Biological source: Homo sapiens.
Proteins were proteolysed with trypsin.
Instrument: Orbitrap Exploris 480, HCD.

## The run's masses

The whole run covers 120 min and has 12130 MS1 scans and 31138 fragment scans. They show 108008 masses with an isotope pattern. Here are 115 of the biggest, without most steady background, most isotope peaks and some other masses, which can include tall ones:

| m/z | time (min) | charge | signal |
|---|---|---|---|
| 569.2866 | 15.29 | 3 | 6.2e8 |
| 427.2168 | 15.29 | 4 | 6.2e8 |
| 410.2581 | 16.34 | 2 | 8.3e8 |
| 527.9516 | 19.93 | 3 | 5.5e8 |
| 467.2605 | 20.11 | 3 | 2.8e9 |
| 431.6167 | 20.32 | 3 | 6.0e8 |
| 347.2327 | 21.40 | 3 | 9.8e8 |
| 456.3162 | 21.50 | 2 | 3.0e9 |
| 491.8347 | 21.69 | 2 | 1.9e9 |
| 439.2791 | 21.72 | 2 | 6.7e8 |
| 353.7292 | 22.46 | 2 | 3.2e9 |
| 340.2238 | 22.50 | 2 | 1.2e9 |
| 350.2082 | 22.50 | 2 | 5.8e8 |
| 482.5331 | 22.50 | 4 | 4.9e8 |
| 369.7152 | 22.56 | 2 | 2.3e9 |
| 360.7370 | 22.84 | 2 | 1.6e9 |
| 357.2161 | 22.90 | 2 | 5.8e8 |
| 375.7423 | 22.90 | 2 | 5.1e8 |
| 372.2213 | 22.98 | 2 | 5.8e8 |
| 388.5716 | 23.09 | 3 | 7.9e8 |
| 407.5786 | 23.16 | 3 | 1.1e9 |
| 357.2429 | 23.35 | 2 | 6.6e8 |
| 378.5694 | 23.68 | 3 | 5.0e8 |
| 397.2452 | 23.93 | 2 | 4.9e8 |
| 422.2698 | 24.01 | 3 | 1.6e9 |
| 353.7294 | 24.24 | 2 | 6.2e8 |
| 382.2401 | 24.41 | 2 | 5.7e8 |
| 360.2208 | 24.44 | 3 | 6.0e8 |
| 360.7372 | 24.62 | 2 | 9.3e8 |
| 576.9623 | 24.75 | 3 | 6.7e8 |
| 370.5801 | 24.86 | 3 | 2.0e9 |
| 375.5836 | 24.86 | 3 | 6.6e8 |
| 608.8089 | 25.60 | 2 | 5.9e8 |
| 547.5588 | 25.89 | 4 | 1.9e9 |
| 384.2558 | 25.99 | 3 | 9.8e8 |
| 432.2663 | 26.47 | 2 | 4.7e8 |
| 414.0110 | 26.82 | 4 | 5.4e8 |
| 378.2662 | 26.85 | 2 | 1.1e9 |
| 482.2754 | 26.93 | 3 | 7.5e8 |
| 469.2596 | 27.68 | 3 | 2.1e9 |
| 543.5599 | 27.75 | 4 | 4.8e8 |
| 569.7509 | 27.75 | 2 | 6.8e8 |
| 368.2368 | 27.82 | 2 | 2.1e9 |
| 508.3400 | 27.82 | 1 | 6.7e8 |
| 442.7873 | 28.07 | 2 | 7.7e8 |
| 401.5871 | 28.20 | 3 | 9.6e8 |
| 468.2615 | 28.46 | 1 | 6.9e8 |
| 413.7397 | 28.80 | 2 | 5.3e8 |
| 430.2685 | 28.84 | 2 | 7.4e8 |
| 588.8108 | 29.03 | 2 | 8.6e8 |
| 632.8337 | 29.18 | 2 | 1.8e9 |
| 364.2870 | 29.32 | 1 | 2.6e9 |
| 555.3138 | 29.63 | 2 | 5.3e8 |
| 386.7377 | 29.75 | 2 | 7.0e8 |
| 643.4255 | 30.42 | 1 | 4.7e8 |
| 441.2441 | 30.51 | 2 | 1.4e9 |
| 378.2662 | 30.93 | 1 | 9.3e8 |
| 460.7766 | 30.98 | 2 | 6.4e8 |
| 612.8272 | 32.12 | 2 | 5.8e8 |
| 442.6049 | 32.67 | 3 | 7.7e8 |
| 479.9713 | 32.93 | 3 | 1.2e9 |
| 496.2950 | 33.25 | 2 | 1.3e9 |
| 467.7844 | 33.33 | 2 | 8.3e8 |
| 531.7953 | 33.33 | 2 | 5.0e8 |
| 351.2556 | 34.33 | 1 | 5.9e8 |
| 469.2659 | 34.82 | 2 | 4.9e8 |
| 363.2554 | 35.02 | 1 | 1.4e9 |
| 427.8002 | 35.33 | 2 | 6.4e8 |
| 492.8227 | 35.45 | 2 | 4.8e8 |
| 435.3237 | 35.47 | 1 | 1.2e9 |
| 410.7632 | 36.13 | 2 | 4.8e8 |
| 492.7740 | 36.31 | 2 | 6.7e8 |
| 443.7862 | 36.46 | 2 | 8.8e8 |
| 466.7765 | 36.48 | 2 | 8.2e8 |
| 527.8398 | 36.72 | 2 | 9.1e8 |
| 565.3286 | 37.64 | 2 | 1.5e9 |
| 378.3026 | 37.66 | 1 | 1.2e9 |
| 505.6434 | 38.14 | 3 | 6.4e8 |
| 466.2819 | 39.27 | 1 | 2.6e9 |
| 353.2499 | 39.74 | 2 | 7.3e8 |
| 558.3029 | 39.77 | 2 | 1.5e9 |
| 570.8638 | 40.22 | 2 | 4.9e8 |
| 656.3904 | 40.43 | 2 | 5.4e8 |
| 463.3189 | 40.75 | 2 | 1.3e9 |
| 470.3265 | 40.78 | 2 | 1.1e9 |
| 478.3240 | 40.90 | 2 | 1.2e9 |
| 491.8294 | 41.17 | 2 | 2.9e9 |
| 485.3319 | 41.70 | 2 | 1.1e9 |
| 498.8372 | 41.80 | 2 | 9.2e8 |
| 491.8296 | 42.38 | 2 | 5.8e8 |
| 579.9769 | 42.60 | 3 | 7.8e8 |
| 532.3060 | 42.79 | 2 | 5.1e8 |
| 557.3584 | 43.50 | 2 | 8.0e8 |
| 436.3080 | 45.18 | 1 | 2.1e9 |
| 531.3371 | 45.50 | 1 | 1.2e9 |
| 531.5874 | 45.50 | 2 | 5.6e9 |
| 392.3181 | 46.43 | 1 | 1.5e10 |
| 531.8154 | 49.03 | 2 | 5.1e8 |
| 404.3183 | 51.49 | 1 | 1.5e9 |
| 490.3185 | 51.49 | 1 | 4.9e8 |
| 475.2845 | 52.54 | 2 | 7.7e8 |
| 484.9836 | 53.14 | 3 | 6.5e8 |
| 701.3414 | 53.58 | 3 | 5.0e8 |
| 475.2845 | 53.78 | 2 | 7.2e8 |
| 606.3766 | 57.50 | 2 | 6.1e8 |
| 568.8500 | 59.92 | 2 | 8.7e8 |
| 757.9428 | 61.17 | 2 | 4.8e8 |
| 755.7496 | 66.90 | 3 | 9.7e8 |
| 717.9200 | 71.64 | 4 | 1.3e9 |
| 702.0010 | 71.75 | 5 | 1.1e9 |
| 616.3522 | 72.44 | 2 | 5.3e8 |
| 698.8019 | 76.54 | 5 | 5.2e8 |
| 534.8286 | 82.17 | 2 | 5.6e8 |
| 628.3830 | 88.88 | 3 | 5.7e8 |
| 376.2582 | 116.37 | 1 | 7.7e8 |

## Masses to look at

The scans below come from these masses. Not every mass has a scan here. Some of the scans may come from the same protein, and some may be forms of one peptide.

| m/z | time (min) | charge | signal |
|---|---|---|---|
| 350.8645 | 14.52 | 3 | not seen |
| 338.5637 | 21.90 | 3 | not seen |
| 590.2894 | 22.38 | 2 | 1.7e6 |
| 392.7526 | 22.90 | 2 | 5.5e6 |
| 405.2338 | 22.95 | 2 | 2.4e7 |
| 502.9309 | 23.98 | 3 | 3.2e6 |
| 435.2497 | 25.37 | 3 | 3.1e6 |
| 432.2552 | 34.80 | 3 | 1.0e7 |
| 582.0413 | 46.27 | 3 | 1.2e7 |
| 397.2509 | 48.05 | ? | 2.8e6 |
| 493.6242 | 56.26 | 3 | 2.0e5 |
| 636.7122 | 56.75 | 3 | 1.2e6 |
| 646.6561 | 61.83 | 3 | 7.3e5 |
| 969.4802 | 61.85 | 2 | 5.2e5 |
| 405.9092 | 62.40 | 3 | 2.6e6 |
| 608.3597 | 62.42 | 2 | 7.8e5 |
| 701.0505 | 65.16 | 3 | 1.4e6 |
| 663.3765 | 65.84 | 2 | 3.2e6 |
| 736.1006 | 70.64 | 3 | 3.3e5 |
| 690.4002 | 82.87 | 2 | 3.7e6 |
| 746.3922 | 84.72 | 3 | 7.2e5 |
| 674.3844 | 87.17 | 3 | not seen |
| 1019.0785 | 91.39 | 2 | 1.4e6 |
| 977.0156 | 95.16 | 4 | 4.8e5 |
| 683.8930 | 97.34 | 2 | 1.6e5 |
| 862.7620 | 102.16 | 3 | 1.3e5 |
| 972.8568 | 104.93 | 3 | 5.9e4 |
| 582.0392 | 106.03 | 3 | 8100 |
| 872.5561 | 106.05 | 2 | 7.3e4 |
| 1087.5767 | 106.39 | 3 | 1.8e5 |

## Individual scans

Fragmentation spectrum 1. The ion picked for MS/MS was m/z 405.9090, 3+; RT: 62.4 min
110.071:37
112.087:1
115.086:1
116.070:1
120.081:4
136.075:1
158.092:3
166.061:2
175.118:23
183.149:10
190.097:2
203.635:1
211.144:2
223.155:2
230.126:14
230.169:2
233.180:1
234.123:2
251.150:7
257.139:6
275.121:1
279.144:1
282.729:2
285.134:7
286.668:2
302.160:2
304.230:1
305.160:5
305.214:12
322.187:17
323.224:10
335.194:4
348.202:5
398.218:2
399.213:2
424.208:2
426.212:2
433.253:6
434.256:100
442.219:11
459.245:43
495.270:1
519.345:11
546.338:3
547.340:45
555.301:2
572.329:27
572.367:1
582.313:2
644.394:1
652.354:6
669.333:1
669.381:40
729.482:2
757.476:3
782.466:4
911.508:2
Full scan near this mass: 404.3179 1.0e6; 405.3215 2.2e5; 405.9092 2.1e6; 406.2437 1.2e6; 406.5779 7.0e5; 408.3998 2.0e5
Rank 1: [TMTpro]-EIPLHFR - high, 99%
Source protein: Matrilysin (MMP7, P09237)
Ions assigned: 110.071 [Imm-H], 112.087 [Imm-R-NH3], 120.081 [Imm-F], 158.092 [y1-NH3], 175.118 [y1], 183.149 [internal-IP-CO], 211.144 [internal-IP], 223.155 [internal-LH-CO], 230.126 [y3++], 251.150 [internal-LH], 257.139 [internal-HF-CO], 285.134 [internal-HF], 286.668 [y4++], 305.160 [y2-NH3], 305.214 [intact tag], 322.187 [y2], 335.194 [y5++], 348.202 [internal-PLH], 398.218 [internal-LHF], 434.256 [b1], 442.219 [y3-NH3], 459.245 [y3], 495.270 [internal-PLHF], 519.345 [a2], 547.340 [b2], 555.301 [y4-NH3], 572.329 [y4], 644.394 [b3], 652.354 [y5-NH3], 669.381 [y5], 729.482 [a4], 757.476 [b4], 782.466 [y6]

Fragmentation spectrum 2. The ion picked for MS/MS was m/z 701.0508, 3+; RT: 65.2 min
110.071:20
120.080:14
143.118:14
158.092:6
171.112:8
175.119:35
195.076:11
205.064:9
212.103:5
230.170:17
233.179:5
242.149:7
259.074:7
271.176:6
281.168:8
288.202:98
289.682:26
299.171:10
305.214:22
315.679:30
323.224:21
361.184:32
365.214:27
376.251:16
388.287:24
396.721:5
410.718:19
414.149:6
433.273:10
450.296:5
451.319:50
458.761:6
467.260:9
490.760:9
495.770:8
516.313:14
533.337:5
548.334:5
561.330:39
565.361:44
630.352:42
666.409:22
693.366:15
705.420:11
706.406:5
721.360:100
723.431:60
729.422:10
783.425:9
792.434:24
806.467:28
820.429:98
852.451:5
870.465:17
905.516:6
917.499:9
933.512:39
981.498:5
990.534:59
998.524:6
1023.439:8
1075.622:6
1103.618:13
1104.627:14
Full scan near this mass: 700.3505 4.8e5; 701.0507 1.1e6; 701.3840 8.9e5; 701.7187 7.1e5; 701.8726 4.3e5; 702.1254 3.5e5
Rank 1: [TMTpro]-AGQC[Carbamidomethyl]VIGLQM[Oxidation]GTNK[TMTpro] - high, 99%
Source protein: Calponin-2 (CNN2, Q99439)
Ions assigned: 143.118 [internal-IG-CO], 171.112 [internal-IG], 205.064 [internal-M[Oxidation]G], 242.149 [internal-LQ], 299.171 [internal-GLQ], 305.214 [intact tag], 376.251 [b1], 433.273 [b2], 451.319 [y1], 490.760 [y6-H2O++], 533.337 [a3], 548.334 [y2-NH3], 561.330 [b3], 565.361 [y2], 666.409 [y3], 693.366 [a4], 705.420 [y4-H2O], 706.406 [y4-NH3], 721.360 [b4], 723.431 [y4], 792.434 [a5], 806.467 [y5-CH4SO], 820.429 [b5], 852.451 [y5-H2O], 870.465 [y5], 905.516 [a6], 933.512 [b6], 981.498 [y6-NH3], 990.534 [b7], 998.524 [y6], 1075.622 [a8], 1103.618 [b8], 1104.627 [y8-CH4SO]

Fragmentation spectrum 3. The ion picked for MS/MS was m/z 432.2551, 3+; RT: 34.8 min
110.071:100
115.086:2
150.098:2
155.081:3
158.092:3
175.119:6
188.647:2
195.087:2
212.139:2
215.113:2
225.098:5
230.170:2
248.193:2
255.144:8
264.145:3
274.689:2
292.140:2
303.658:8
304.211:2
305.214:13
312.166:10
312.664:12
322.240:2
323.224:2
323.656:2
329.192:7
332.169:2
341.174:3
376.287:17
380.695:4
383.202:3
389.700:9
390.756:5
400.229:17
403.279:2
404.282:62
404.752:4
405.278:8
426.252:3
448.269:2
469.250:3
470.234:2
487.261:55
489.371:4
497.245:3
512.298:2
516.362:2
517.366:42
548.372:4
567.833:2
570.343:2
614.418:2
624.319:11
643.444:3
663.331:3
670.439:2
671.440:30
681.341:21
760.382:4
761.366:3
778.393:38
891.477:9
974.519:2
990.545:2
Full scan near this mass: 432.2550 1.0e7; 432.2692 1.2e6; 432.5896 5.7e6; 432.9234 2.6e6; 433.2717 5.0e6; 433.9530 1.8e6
Rank 1: [TMTpro]-VLPGHSAGPR - high, 99%
Source protein: Endoglin (ENG, P17813)
Ions assigned: 110.071 [Imm-H], 155.081 [internal-PG], 158.092 [y1-NH3], 175.119 [y1], 195.087 [internal-GH], 225.098 [internal-HS], 255.144 [y2-NH3], 292.140 [internal-PGH], 303.658 [y6-H2O++], 305.214 [intact tag], 312.166 [y3-NH3], 312.664 [y6++], 329.192 [y3], 332.169 [y7-H2O++], 341.174 [y7++], 376.287 [a1], 380.695 [y8-H2O++], 383.202 [y4-NH3], 389.700 [y8++], 400.229 [y4], 404.282 [b1], 404.752 [b5++], 426.252 [precursor-H2O+++], 448.269 [b6++], 469.250 [y5-H2O], 470.234 [y5-NH3], 487.261 [y5], 489.371 [a2], 512.298 [b8++], 517.366 [b2], 614.418 [b3], 624.319 [y6], 643.444 [a4], 663.331 [y7-H2O], 671.440 [b4], 681.341 [y7], 760.382 [y8-H2O], 761.366 [y8-NH3], 778.393 [y8], 891.477 [y9]

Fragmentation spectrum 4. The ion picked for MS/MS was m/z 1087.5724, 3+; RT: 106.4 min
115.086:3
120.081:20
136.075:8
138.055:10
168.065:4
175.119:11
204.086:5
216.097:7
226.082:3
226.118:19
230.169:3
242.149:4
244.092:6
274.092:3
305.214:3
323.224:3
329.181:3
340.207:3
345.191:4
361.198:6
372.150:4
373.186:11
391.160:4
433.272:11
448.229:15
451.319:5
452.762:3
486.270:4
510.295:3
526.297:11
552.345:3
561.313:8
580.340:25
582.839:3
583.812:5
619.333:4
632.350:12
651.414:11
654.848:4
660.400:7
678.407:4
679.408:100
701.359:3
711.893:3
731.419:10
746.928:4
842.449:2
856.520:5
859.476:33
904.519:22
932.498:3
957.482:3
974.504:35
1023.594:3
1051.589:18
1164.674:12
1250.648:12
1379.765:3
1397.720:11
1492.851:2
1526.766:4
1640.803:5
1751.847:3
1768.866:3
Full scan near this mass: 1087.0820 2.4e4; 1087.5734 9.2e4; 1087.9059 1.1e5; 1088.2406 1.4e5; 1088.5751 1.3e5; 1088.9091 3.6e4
Rank 1: [TMTpro]-QFVPQFISQLQNEFYLDQVALSWR - high, 99%
Source protein: Collagen alpha-2(VI) chain (COL6A2, P12110)
Ions assigned: 120.081 [Imm-F], 136.075 [Imm-Y], 175.119 [y1], 216.097 [internal-SQ], 226.082 [internal-NE-H2O], 226.118 [internal-PQ], 242.149 [internal-QL], 244.092 [internal-NE], 305.214 [intact tag], 329.181 [internal-ISQ], 361.198 [y2], 372.150 [internal-QNE], 373.186 [internal-PQF], 391.160 [internal-NEF], 433.272 [b1], 448.229 [y3], 486.270 [internal-PQFI], 552.345 [a2], 561.313 [y4], 580.340 [b2], 632.350 [y5], 651.414 [a3], 679.408 [b3], 701.359 [internal-PQFISQ], 731.419 [y6], 842.449 [y7-NH3], 859.476 [y7], 904.519 [b5], 957.482 [y8-NH3], 974.504 [y8], 1023.594 [a6], 1051.589 [b6], 1164.674 [b7], 1250.648 [y10], 1379.765 [b9], 1397.720 [y11], 1492.851 [b10], 1526.766 [y12], 1640.803 [y13], 1751.847 [y14-NH3], 1768.866 [y14]

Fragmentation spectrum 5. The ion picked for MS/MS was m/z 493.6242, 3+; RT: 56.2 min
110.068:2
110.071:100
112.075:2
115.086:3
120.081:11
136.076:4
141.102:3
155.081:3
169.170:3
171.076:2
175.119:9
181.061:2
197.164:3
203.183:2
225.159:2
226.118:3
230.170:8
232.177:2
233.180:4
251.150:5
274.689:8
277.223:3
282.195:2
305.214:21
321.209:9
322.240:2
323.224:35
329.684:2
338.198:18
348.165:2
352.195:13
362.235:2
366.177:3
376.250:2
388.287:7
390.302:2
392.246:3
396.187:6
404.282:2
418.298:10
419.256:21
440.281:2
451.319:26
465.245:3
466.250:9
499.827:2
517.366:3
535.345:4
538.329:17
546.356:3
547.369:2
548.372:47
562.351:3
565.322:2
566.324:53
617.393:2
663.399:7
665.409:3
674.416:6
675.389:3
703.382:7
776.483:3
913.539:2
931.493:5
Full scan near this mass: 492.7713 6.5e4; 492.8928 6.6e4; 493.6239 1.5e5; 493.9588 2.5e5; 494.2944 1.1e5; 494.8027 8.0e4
Rank 1: [TMTpro]-NFHLDPK[TMTpro] - high, 99%
Source protein: Rho guanine nucleotide exchange factor 17 (ARHGEF17, Q96PE2)
Ions assigned: 110.071 [Imm-H], 120.081 [Imm-F], 251.150 [internal-HL], 274.689 [y2++], 305.214 [intact tag], 352.195 [b3++], 366.177 [internal-HLD], 419.256 [b1], 451.319 [y1], 466.250 [b5++], 538.329 [a2], 548.372 [y2], 566.324 [b2], 663.399 [y3], 675.389 [a3], 703.382 [b3], 776.483 [y4], 913.539 [y5], 931.493 [b5]

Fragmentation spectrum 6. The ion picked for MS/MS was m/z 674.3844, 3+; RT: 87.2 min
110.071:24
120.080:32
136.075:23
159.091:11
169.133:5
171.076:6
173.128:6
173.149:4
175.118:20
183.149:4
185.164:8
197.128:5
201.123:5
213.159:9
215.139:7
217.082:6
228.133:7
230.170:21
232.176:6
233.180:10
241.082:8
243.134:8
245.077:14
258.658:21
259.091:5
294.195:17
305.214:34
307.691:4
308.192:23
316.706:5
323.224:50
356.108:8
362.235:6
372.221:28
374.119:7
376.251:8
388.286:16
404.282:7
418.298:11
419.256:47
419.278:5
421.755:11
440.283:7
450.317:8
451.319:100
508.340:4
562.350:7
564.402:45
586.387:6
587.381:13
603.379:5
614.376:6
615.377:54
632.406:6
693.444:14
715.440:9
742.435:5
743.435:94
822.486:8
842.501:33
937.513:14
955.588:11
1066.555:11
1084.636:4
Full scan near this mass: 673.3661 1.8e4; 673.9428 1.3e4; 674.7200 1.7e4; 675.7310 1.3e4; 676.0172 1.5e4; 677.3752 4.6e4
Rank 1: [TMTpro]-GGPVQVLEDEELK[TMTpro] - high, 99%
Source protein: Methanethiol oxidase (SELENBP1, Q13228)
Ions assigned: 169.133 [internal-PV-CO], 185.164 [internal-VL-CO], 197.128 [internal-PV], 213.159 [internal-VL], 215.139 [internal-LE-CO], 217.082 [internal-ED-CO], 228.133 [internal-VQ], 241.082 [internal-EE-H2O], 243.134 [internal-LE], 245.077 [internal-ED], 259.091 [internal-EE], 305.214 [intact tag], 356.108 [internal-EDE-H2O], 362.235 [b1], 374.119 [internal-EDE], 419.256 [b2], 440.283 [internal-VQVL], 451.319 [y1], 564.402 [y2], 587.381 [a4], 615.377 [b4], 693.444 [y3], 715.440 [a5], 743.435 [b5], 822.486 [y4], 842.501 [b6], 937.513 [y5], 955.588 [b7], 1066.555 [y6], 1084.636 [b8]

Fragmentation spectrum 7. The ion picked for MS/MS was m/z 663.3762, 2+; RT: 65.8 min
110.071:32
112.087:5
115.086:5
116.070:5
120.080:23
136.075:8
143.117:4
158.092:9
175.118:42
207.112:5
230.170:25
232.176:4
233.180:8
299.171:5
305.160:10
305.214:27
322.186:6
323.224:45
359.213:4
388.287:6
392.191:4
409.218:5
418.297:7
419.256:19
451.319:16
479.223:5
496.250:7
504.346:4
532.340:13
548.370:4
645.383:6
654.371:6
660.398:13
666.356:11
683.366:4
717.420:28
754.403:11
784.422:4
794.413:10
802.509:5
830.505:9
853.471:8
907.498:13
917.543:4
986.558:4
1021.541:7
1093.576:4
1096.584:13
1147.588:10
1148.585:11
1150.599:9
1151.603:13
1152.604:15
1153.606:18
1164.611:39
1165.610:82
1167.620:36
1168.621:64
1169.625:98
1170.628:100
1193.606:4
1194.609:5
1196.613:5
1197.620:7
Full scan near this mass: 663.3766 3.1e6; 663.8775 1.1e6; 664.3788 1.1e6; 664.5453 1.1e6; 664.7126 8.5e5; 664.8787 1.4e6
Rank 1: [TMTpro]-NLQGISSFR - high, 99%
Source protein: Collagen alpha-2(VI) chain (COL6A2, P12110)
Ions assigned: 112.087 [Imm-R-NH3], 120.080 [Imm-F], 158.092 [y1-NH3], 175.118 [y1], 299.171 [internal-LQG], 305.160 [y2-NH3], 305.214 [intact tag], 322.186 [y2], 392.191 [y3-NH3], 409.218 [y3], 419.256 [b1], 479.223 [y4-NH3], 496.250 [y4], 504.346 [a2], 532.340 [b2], 654.371 [precursor-H2O++], 660.398 [b3], 666.356 [y6], 717.420 [b4], 794.413 [y7], 802.509 [a5], 830.505 [b5], 907.498 [y8], 917.543 [b6], 986.558 [b7-H2O]

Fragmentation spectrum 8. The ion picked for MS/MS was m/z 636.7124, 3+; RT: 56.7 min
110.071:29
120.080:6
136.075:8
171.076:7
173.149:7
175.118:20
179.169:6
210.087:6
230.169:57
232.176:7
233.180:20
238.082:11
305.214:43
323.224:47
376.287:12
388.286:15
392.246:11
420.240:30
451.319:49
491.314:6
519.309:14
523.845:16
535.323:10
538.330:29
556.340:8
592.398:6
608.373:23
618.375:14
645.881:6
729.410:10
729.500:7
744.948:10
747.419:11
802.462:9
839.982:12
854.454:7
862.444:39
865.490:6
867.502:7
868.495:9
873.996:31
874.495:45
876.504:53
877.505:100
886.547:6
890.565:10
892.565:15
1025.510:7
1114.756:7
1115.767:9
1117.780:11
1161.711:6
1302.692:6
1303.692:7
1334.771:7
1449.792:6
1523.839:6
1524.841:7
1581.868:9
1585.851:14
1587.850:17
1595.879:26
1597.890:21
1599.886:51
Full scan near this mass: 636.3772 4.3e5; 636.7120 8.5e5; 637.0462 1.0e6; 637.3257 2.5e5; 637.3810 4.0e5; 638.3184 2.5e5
Rank 1: [TMTpro]-DVVEDYK[TMTpro]K[TMTpro] - high, 99%
Source protein: Keratin, type II cytoskeletal 71 (KRT71, Q3SY84) (or a close relative), a common contaminant
Ions assigned: 136.075 [Imm-Y], 305.214 [intact tag], 392.246 [a1], 420.240 [b1], 451.319 [y1], 491.314 [a2], 519.309 [b2], 523.845 [y3++], 618.375 [b3], 645.881 [y5++], 729.410 [b7++], 744.948 [y7++], 747.419 [b4], 862.444 [b5], 1025.510 [b6], 1161.711 [y4]

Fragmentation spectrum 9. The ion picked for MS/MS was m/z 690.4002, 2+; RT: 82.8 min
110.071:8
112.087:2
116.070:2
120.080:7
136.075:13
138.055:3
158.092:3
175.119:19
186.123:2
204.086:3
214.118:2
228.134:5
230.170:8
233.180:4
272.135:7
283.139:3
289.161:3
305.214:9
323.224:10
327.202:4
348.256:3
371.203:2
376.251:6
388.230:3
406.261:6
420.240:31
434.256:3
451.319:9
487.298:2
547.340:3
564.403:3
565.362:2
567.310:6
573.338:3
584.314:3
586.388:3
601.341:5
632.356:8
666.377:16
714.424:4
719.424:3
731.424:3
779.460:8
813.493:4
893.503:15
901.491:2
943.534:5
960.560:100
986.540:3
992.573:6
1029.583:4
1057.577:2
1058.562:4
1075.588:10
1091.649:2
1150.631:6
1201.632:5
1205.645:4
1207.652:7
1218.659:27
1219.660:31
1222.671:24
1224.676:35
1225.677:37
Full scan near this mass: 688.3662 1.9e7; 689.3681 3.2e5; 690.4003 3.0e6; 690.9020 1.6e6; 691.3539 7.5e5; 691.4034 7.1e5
Rank 1: [TMTpro]-N[Deamidated]FVINVVNR - high, 99%
Source protein: Collagen alpha-2(VI) chain (COL6A2, P12110)
Ions assigned: 112.087 [Imm-R-NH3], 120.080 [Imm-F], 158.092 [y1-NH3], 175.119 [y1], 186.123 [internal-NV-CO], 214.118 [internal-NV], 228.134 [internal-IN], 272.135 [y2-NH3], 289.161 [y2], 305.214 [intact tag], 327.202 [internal-VIN], 371.203 [y3-NH3], 388.230 [y3], 420.240 [b1], 487.298 [y4], 567.310 [b2], 584.314 [y5-NH3], 601.341 [y5], 666.377 [b3], 714.424 [y6], 779.460 [b4], 813.493 [y7], 893.503 [b5], 943.534 [y8-NH3], 960.560 [y8], 992.573 [b6], 1091.649 [b7]

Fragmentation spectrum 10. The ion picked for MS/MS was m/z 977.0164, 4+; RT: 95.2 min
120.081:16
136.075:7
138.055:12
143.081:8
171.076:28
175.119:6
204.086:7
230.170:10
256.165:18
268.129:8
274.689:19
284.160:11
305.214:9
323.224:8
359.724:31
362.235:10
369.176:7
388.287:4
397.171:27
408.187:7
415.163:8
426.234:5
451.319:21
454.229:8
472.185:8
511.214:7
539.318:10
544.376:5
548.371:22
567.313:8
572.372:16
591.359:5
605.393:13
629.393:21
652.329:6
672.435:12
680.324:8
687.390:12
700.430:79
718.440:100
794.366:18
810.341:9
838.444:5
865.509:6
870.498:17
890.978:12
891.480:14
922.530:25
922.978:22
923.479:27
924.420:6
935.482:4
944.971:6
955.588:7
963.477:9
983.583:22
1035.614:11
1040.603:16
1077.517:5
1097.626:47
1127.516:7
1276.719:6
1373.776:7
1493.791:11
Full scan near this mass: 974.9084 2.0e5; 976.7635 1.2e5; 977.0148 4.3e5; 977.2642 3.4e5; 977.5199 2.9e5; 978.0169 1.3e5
Rank 1: [TMTpro]-GNM[Oxidation]GEPGEPGQK[TMTpro]GRQGDPGIEGPIGFP[Oxidation]GPK[TMTpro] - very low, 10% / [TMTpro]-GNMGEP[Oxidation]GEPGQK[TMTpro]GRQGDPGIEGPIGFP[Oxidation]GPK[TMTpro] - very low, 10% / [TMTpro]-GNMGEPGEP[Oxidation]GQK[TMTpro]GRQGDPGIEGPIGFP[Oxidation]GPK[TMTpro] - very low, 10% / [TMTpro]-GNMGEPGEPGQK[TMTpro]GRQGDP[Oxidation]GIEGPIGFP[Oxidation]GPK[TMTpro] - very low, 10%
Source protein: Collagen alpha-2(VI) chain (COL6A2, P12110), if the peptide is right
Ions assigned (best match): 120.081 [Imm-F], 268.129 [internal-P[Oxidation]GP], 274.689 [y2++], 305.214 [intact tag], 359.724 [y4++], 362.235 [b1], 451.319 [y1], 454.229 [internal-PGIEG], 548.371 [y2], 605.393 [y3], 700.430 [y4-H2O], 718.440 [y4], 865.509 [y5], 922.530 [y6], 923.479 [b13-H2O++], 1035.614 [y7]

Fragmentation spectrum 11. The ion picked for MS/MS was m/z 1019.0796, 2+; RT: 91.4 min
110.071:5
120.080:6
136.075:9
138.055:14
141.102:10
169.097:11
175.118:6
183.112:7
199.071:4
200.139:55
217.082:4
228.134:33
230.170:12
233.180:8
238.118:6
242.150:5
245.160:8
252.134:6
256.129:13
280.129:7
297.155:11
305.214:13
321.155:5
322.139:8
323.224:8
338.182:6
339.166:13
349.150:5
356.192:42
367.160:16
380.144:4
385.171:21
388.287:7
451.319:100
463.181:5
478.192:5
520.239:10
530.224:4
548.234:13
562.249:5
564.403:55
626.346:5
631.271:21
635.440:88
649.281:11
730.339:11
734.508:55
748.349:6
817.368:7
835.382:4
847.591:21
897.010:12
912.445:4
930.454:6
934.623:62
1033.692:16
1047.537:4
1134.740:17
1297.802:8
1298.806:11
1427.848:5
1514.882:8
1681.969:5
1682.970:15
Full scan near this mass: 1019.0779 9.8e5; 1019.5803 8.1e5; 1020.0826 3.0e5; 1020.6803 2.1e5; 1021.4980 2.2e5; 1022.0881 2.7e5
Rank 1: not identified

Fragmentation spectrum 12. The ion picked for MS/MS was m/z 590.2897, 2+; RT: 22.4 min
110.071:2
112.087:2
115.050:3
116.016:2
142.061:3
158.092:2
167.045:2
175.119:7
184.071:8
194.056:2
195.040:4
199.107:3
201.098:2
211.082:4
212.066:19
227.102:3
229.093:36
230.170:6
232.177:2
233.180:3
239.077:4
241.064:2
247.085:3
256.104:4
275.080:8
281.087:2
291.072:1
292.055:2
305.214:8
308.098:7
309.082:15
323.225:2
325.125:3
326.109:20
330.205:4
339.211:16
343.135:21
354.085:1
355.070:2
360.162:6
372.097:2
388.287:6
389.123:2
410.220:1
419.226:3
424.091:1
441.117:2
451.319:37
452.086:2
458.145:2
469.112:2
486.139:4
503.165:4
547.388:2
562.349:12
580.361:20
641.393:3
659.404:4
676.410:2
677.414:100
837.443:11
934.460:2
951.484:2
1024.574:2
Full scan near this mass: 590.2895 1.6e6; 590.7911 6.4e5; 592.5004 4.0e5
Rank 1: NNNC[Carbamidomethyl]PEK[TMTpro] - high, 99%
Source protein: Collagen alpha-2(VI) chain (COL6A2, P12110)
Ions assigned: 199.107 [internal-PE-CO], 201.098 [a2], 211.082 [b2-H2O], 212.066 [b2-NH3], 227.102 [internal-PE], 229.093 [b2], 247.085 [internal-NC[Carbamidomethyl]-CO], 275.080 [internal-NC[Carbamidomethyl]], 305.214 [intact tag], 325.125 [b3-H2O], 326.109 [b3-NH3], 343.135 [b3], 389.123 [internal-NNC[Carbamidomethyl]], 410.220 [y4-H2O++], 419.226 [y4++], 451.319 [y1], 486.139 [b4-NH3], 503.165 [b4], 562.349 [y2-H2O], 580.361 [y2], 659.404 [y3-H2O], 677.414 [y3], 837.443 [y4], 934.460 [y5-NH3], 951.484 [y5]

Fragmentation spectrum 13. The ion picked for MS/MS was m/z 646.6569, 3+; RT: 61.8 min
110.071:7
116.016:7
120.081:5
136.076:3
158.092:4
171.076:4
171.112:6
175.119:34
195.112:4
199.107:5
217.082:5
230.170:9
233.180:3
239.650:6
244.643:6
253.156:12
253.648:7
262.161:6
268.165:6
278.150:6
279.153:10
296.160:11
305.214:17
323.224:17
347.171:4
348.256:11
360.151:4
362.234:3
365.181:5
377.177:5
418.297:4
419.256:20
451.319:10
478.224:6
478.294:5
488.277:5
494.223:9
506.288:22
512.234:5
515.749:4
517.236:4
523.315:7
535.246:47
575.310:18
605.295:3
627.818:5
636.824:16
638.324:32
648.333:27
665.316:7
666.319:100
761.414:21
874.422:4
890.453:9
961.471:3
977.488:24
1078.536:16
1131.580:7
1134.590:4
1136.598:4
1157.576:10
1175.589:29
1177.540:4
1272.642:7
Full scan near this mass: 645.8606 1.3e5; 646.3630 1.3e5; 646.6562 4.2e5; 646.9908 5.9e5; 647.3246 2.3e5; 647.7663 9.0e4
Rank 1: [TMTpro]-NSC[Carbamidomethyl]PPTSELLGTSDR - high, 99%
Source protein: Glutathione peroxidase 3 (GPX3, P22352)
Ions assigned: 158.092 [y1-NH3], 171.112 [internal-LG], 175.119 [y1], 195.112 [internal-PP], 199.107 [internal-PT], 217.082 [internal-SE], 278.150 [internal-PPT-H2O], 296.160 [internal-PPT], 305.214 [intact tag], 360.151 [y3-NH3], 377.177 [y3], 419.256 [b1], 478.224 [y4], 478.294 [a2], 488.277 [b2-H2O], 506.288 [b2], 512.234 [internal-PPTSE], 517.236 [y5-H2O], 535.246 [y5], 627.818 [y12-H2O++], 636.824 [y12++], 638.324 [a3], 648.333 [y6], 666.319 [b3], 761.414 [y7], 890.453 [y8], 961.471 [b6], 977.488 [y9], 1078.536 [y10], 1157.576 [y11-H2O], 1175.589 [y11], 1177.540 [b8], 1272.642 [y12]

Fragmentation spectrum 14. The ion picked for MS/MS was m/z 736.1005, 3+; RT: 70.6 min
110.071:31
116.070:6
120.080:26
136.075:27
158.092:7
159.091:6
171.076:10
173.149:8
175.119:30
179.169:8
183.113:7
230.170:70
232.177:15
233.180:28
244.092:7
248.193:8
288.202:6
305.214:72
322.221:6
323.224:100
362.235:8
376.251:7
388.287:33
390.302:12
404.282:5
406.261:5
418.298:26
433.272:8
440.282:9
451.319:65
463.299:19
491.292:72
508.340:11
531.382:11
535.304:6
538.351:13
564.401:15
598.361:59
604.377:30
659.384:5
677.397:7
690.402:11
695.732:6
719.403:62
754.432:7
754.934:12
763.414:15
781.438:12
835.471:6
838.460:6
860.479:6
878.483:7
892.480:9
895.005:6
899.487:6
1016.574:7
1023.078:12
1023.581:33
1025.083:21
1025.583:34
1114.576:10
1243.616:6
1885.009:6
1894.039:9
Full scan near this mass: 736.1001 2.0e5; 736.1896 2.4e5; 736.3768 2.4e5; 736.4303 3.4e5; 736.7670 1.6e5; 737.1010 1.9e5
Rank 1: [TMTpro]-LLK[TMTpro]EGFENESK[TMTpro] - high, 99%
Source protein: Guanylate-binding protein 2 (GBP2, P32456)
Ions assigned: 120.080 [Imm-F], 305.214 [intact tag], 390.302 [a1], 418.298 [b1], 451.319 [y1], 531.382 [b2], 538.351 [y2], 781.438 [y4], 838.460 [y9++], 878.483 [b10++], 895.005 [y10++], 1114.576 [y7], 1243.616 [y8]

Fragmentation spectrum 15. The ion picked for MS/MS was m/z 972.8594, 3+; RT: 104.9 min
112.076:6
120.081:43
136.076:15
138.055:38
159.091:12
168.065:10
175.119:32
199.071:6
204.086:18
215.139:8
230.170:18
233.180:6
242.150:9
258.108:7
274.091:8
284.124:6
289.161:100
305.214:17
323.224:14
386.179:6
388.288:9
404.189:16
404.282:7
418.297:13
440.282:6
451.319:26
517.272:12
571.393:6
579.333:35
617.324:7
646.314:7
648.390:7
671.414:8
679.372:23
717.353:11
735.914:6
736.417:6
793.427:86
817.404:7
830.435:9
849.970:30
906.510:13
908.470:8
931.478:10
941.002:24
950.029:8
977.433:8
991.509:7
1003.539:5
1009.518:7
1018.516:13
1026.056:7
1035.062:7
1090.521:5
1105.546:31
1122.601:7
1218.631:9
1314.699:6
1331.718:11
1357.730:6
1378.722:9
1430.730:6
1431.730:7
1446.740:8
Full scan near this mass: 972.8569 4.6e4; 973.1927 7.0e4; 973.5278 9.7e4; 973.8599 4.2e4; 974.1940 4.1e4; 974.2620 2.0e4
Rank 1: [TMTpro]-GGLRPGSLDAEIDLLSSTLAELN[Deamidated]GGR - high, 99%
Source protein: Thyroid receptor-interacting protein 6 (TRIP6, Q15654)
Ions assigned: 175.119 [y1], 215.139 [internal-TL], 289.161 [y3], 305.214 [intact tag], 386.179 [y4-H2O], 404.189 [y4], 517.272 [y5], 579.333 [b9++], 646.314 [y6], 671.414 [b4-NH3], 679.372 [b11++], 717.353 [y7], 735.914 [b12++], 736.417 [b12++ isotope], 793.427 [b13++], 830.435 [y8], 849.970 [b14++], 906.510 [b15++], 931.478 [y9], 950.029 [b16++], 1018.516 [y10], 1035.062 [b18-H2O++], 1105.546 [y11], 1218.631 [y12], 1314.699 [b23++], 1331.718 [y13], 1357.730 [b11], 1446.740 [y14]

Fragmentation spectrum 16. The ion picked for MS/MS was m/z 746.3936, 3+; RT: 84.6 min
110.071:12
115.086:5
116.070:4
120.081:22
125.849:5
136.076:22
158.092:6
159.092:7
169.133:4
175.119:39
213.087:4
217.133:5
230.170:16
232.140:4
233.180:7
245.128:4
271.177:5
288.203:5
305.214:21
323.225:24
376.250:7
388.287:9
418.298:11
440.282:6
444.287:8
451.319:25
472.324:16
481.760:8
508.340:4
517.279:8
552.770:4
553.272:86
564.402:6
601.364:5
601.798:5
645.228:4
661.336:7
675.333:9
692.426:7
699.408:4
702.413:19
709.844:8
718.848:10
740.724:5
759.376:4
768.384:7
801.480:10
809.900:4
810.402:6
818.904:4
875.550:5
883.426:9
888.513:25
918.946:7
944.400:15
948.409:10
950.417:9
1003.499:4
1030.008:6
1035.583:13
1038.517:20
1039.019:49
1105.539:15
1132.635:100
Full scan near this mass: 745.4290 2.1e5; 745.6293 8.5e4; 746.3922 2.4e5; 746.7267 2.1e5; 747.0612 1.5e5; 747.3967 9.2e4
Rank 1: [TMTpro]-RPSANC[Carbamidomethyl]DPFSVTEALIR - high, 99%
Source protein: Glutamine synthetase (GLUL, P15104)
Ions assigned: 120.081 [Imm-F], 158.092 [y1-NH3], 175.119 [y1], 213.087 [internal-DP], 217.133 [internal-PF-CO], 245.128 [internal-PF], 271.177 [y2-NH3], 288.203 [y2], 305.214 [intact tag], 472.324 [y4], 553.272 [b7++], 601.364 [y5], 601.798 [b8++], 645.228 [internal-PSANC[Carbamidomethyl]D], 675.333 [b9++], 699.408 [b4-NH3], 702.413 [y6], 709.844 [b10-H2O++], 718.848 [b10++], 740.724 [precursor-NH3+++], 759.376 [b11-H2O++], 768.384 [b11++], 801.480 [y7], 809.900 [b12-H2O++], 810.402 [b12-H2O++ isotope], 818.904 [b12++], 883.426 [b13++], 888.513 [y8], 918.946 [b14++], 1035.583 [y9], 1105.539 [b7], 1132.635 [y10]

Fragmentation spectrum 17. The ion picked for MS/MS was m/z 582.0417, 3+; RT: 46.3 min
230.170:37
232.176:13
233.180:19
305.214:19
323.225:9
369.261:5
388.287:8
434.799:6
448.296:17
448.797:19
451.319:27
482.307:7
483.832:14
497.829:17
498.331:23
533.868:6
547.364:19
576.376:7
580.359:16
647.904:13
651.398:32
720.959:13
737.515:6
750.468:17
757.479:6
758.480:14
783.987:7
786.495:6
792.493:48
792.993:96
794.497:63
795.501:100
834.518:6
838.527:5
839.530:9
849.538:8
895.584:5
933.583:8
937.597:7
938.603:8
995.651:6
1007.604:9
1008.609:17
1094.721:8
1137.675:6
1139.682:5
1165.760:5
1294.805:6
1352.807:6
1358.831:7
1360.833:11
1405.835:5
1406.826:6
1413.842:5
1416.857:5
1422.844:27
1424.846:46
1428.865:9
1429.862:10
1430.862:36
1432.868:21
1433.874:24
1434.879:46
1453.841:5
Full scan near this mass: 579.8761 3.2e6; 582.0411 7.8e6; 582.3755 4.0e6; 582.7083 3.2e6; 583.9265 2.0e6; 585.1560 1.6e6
Rank 1: [TMTpro]-K[TMTpro]GTVVAEK[TMTpro] - high, 99%
Source protein: Coronin-1A (CORO1A, P31146)
Ions assigned: 305.214 [intact tag], 369.261 [b1++], 448.296 [b3++], 448.797 [b3++ isotope], 451.319 [y1], 497.829 [b4++], 547.364 [b5++], 580.359 [y2], 651.398 [y3], 737.515 [b1], 750.468 [y4], 849.538 [y5], 895.584 [b3], 1007.604 [y7]

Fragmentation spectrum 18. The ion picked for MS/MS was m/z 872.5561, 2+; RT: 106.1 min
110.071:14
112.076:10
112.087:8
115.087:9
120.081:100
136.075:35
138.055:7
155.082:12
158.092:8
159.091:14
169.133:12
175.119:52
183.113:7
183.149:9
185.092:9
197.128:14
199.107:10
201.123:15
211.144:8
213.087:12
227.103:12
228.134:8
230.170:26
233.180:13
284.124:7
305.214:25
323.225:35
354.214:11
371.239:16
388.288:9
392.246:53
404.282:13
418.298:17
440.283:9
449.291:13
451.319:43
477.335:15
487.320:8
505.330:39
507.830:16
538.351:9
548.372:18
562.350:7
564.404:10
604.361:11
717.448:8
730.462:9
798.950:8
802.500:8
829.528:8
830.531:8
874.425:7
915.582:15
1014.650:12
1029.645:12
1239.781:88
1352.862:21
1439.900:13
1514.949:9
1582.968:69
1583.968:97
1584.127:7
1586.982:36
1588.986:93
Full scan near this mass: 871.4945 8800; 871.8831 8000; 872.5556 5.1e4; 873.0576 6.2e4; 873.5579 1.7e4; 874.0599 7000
Rank 1: [TMTpro]-SLPISLVFLVPVR - high, 99%
Source protein: Integrin alpha-M (ITGAM, P11215)
Ions assigned: 112.087 [Imm-R-NH3], 120.081 [Imm-F], 158.092 [y1-NH3], 175.119 [y1], 305.214 [intact tag], 354.214 [y3-NH3], 371.239 [y3], 392.246 [b1], 477.335 [a2], 487.320 [b2-H2O], 505.330 [b2], 730.462 [y6], 802.500 [b5], 829.528 [y7], 830.531 [y7 isotope], 915.582 [b6], 1014.650 [b7], 1029.645 [y9], 1239.781 [y11], 1352.862 [y12]

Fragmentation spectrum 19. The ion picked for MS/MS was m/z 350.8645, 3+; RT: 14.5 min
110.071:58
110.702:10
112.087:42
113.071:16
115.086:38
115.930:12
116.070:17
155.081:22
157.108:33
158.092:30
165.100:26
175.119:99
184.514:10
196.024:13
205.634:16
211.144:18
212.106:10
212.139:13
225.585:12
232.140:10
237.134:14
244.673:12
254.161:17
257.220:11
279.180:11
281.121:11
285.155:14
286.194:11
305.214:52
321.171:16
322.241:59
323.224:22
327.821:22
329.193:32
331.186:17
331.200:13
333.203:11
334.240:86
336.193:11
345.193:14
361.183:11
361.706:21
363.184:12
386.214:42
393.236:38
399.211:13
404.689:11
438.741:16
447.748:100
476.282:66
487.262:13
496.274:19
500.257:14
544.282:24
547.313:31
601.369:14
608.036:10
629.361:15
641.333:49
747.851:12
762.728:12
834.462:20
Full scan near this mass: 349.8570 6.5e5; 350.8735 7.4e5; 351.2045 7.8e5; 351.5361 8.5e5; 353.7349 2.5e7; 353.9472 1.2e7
Rank 1: RPRPGTGPGR - fairly high, 90%
Source protein: Prolargin (PRELP, P51888)
Ions assigned: 112.087 [Imm-R-NH3], 157.108 [y1-H2O], 158.092 [y1-NH3], 165.100 [y3++], 175.119 [y1], 205.634 [b3++], 232.140 [y2], 237.134 [b2-NH3], 254.161 [b2], 321.171 [y7++], 329.193 [y3], 345.193 [precursor-NH3+++], 361.706 [b7++], 386.214 [y4], 393.236 [b3-NH3], 438.741 [b9++], 447.748 [y9++], 487.262 [y5], 544.282 [y6], 547.313 [b5-NH3], 641.333 [y7]

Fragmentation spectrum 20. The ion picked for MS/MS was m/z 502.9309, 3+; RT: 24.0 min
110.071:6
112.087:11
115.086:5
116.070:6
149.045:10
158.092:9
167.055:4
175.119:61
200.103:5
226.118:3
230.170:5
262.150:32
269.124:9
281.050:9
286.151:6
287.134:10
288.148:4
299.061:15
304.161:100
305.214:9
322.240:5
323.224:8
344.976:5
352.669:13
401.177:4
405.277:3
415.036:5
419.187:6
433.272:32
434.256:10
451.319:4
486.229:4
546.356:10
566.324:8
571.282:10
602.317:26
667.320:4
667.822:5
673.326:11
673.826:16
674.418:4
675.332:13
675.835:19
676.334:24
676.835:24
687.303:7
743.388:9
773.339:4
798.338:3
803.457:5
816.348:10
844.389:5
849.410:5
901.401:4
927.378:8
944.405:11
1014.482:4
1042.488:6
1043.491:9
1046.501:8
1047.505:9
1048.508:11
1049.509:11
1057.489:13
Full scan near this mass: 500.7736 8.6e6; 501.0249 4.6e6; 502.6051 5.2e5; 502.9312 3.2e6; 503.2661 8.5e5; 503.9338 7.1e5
Rank 1: [TMTpro]-QIQEERDER - high, 99%
Source protein: U2 snRNP-associated SURP motif-containing protein (U2SURP, O15042)
Ions assigned: 112.087 [Imm-R-NH3], 158.092 [y1-NH3], 175.119 [y1], 286.151 [y2-H2O], 287.134 [y2-NH3], 288.148 [y4++], 304.161 [y2], 305.214 [intact tag], 352.669 [y5++], 401.177 [y3-H2O], 405.277 [a1], 419.187 [y3], 433.272 [b1], 546.356 [b2], 602.317 [b7++], 674.418 [b3], 687.303 [y5-NH3], 803.457 [b4], 816.348 [y6-NH3], 944.405 [y7-NH3], 1057.489 [y8-NH3]

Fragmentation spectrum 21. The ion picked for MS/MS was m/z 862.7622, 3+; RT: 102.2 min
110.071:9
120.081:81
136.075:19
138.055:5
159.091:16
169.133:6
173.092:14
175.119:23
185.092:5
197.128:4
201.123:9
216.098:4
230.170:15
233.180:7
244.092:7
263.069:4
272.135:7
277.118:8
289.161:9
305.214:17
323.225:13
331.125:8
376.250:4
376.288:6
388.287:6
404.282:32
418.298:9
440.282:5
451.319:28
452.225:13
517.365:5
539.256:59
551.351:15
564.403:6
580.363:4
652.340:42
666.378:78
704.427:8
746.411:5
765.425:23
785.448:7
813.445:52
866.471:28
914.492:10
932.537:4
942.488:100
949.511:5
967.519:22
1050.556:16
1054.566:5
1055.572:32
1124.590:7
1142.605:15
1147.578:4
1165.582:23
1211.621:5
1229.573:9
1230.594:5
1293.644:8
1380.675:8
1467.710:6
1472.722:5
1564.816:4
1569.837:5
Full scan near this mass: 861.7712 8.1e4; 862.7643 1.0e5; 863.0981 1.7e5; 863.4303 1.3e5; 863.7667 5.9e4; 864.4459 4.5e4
Rank 1: [TMTpro]-VFDFELSSQDM[Oxidation]TTLLSYNR - high, 99%
Source protein: Aldo-keto reductase family 1 member B1 (AKR1B1, P15121)
Ions assigned: 120.081 [Imm-F], 136.075 [Imm-Y], 175.119 [y1], 201.123 [internal-LS], 216.098 [internal-SQ], 244.092 [internal-QD], 263.069 [internal-DM[Oxidation]], 272.135 [y2-NH3], 277.118 [internal-FE], 289.161 [y2], 305.214 [intact tag], 331.125 [internal-SQD], 376.288 [a1], 404.282 [b1], 452.225 [y3], 539.256 [y4], 551.351 [b2], 652.340 [y5], 666.378 [b3], 765.425 [y6], 785.448 [a4], 813.445 [b4], 866.471 [y7], 914.492 [a5], 942.488 [b5], 949.511 [y8-H2O], 967.519 [y8], 1050.556 [y9-CH4SO], 1055.572 [b6], 1124.590 [b7-H2O], 1142.605 [b7], 1165.582 [y10-CH4SO], 1211.621 [b8-H2O], 1229.573 [y10], 1293.644 [precursor++], 1380.675 [y12-CH4SO], 1467.710 [y13-CH4SO], 1472.722 [b10]

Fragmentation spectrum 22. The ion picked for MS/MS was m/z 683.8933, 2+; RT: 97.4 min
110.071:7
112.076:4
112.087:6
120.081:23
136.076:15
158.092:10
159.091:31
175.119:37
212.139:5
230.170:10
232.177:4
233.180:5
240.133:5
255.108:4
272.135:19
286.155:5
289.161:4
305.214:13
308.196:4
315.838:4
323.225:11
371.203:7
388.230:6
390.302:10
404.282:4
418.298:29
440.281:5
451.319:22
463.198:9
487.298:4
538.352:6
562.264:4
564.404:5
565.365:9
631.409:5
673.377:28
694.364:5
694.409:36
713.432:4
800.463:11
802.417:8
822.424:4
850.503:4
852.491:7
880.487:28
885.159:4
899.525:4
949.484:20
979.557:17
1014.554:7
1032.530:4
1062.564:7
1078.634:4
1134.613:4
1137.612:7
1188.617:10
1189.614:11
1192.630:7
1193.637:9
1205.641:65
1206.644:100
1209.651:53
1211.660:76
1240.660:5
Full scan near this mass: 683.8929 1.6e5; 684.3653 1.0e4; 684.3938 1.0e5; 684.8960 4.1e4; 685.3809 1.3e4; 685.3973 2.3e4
Rank 1: [TMTpro]-LFEWVVNR - high, 99%
Source protein: Unconventional myosin-Ig (MYO1G, B0I1T2)
Ions assigned: 112.087 [Imm-R-NH3], 120.081 [Imm-F], 158.092 [y1-NH3], 159.091 [Imm-W], 175.119 [y1], 272.135 [y2-NH3], 289.161 [y2], 305.214 [intact tag], 371.203 [y3-NH3], 388.230 [y3], 390.302 [a1], 418.298 [b1], 463.198 [internal-FEW], 487.298 [y4], 562.264 [internal-FEWV], 565.365 [b2], 673.377 [y5], 694.409 [b3], 802.417 [y6], 852.491 [a4], 880.487 [b4], 949.484 [y7], 979.557 [b5]

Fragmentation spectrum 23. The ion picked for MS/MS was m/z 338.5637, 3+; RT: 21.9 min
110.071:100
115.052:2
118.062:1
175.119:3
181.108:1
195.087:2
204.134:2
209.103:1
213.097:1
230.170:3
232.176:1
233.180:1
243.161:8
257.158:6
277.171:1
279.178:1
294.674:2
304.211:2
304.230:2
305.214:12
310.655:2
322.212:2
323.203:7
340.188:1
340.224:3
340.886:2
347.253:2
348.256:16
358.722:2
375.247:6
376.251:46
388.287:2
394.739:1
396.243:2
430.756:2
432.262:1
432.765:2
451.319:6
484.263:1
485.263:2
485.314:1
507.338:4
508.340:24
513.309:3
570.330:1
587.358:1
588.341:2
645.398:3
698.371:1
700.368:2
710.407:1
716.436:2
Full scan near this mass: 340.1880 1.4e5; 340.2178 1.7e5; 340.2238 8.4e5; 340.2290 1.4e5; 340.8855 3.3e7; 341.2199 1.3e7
Rank 1: not identified

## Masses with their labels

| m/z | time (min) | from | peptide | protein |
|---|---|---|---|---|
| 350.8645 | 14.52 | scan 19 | RPRPGTGPGR | PRELP |
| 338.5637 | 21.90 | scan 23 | unknown | - |
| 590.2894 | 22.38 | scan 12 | NNNC[Carbamidomethyl]PEK[TMTpro] | COL6A2 |
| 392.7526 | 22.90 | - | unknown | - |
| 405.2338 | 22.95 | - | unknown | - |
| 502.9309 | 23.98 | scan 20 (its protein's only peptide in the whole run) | [TMTpro]-QIQEERDER | U2SURP (rests on one peptide) |
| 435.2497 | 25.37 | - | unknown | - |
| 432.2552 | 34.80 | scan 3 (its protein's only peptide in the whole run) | [TMTpro]-VLPGHSAGPR | ENG (rests on one peptide) |
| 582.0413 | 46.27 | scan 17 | [TMTpro]-K[TMTpro]GTVVAEK[TMTpro] | CORO1A |
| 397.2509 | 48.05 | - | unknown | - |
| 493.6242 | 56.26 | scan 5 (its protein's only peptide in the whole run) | [TMTpro]-NFHLDPK[TMTpro] | ARHGEF17 (rests on one peptide) |
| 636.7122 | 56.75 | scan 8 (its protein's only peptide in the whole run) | [TMTpro]-DVVEDYK[TMTpro]K[TMTpro] | KRT71 (or a close relative), a contaminant (rests on one peptide) |
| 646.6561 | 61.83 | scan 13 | [TMTpro]-NSC[Carbamidomethyl]PPTSELLGTSDR | GPX3 |
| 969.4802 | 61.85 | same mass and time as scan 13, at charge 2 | [TMTpro]-NSC[Carbamidomethyl]PPTSELLGTSDR | GPX3 |
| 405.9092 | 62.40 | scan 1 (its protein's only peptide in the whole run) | [TMTpro]-EIPLHFR | MMP7 (rests on one peptide) |
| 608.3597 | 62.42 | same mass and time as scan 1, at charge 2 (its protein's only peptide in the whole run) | [TMTpro]-EIPLHFR | MMP7 (rests on one peptide) |
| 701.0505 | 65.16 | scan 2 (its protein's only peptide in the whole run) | [TMTpro]-AGQC[Carbamidomethyl]VIGLQM[Oxidation]GTNK[TMTpro] | CNN2 (rests on one peptide) |
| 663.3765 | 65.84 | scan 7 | [TMTpro]-NLQGISSFR | COL6A2 |
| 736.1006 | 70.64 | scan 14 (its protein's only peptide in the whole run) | [TMTpro]-LLK[TMTpro]EGFENESK[TMTpro] | GBP2 (rests on one peptide) |
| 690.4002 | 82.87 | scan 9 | [TMTpro]-N[Deamidated]FVINVVNR | COL6A2 |
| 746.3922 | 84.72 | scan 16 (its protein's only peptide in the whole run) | [TMTpro]-RPSANC[Carbamidomethyl]DPFSVTEALIR | GLUL (rests on one peptide) |
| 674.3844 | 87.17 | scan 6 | [TMTpro]-GGPVQVLEDEELK[TMTpro] | SELENBP1 |
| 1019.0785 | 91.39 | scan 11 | unknown | - |
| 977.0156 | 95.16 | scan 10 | [TMTpro]-GNM[Oxidation]GEPGEPGQK[TMTpro]GRQGDPGIEGPIGFP[Oxidation]GPK[TMTpro] (only a guess) | COL6A2, if the peptide is right |
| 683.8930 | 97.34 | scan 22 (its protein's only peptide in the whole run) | [TMTpro]-LFEWVVNR | MYO1G (rests on one peptide) |
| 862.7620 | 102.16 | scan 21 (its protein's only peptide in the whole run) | [TMTpro]-VFDFELSSQDM[Oxidation]TTLLSYNR | AKR1B1 (rests on one peptide) |
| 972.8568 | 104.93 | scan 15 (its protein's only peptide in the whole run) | [TMTpro]-GGLRPGSLDAEIDLLSSTLAELN[Deamidated]GGR | TRIP6 (rests on one peptide) |
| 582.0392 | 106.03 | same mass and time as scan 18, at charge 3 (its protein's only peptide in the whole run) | [TMTpro]-SLPISLVFLVPVR | ITGAM (rests on one peptide) |
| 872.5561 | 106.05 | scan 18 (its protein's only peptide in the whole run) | [TMTpro]-SLPISLVFLVPVR | ITGAM (rests on one peptide) |
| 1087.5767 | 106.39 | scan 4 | [TMTpro]-QFVPQFISQLQNEFYLDQVALSWR | COL6A2 |

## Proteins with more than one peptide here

- Scans 4, 7, 9 and 12: 4 peptides of Collagen alpha-2(VI) chain (COL6A2, P12110). These scans cover residues 34-40, 72-95, 121-129 and 636-644 of its 1019 residues. Scan 10 may belong here too.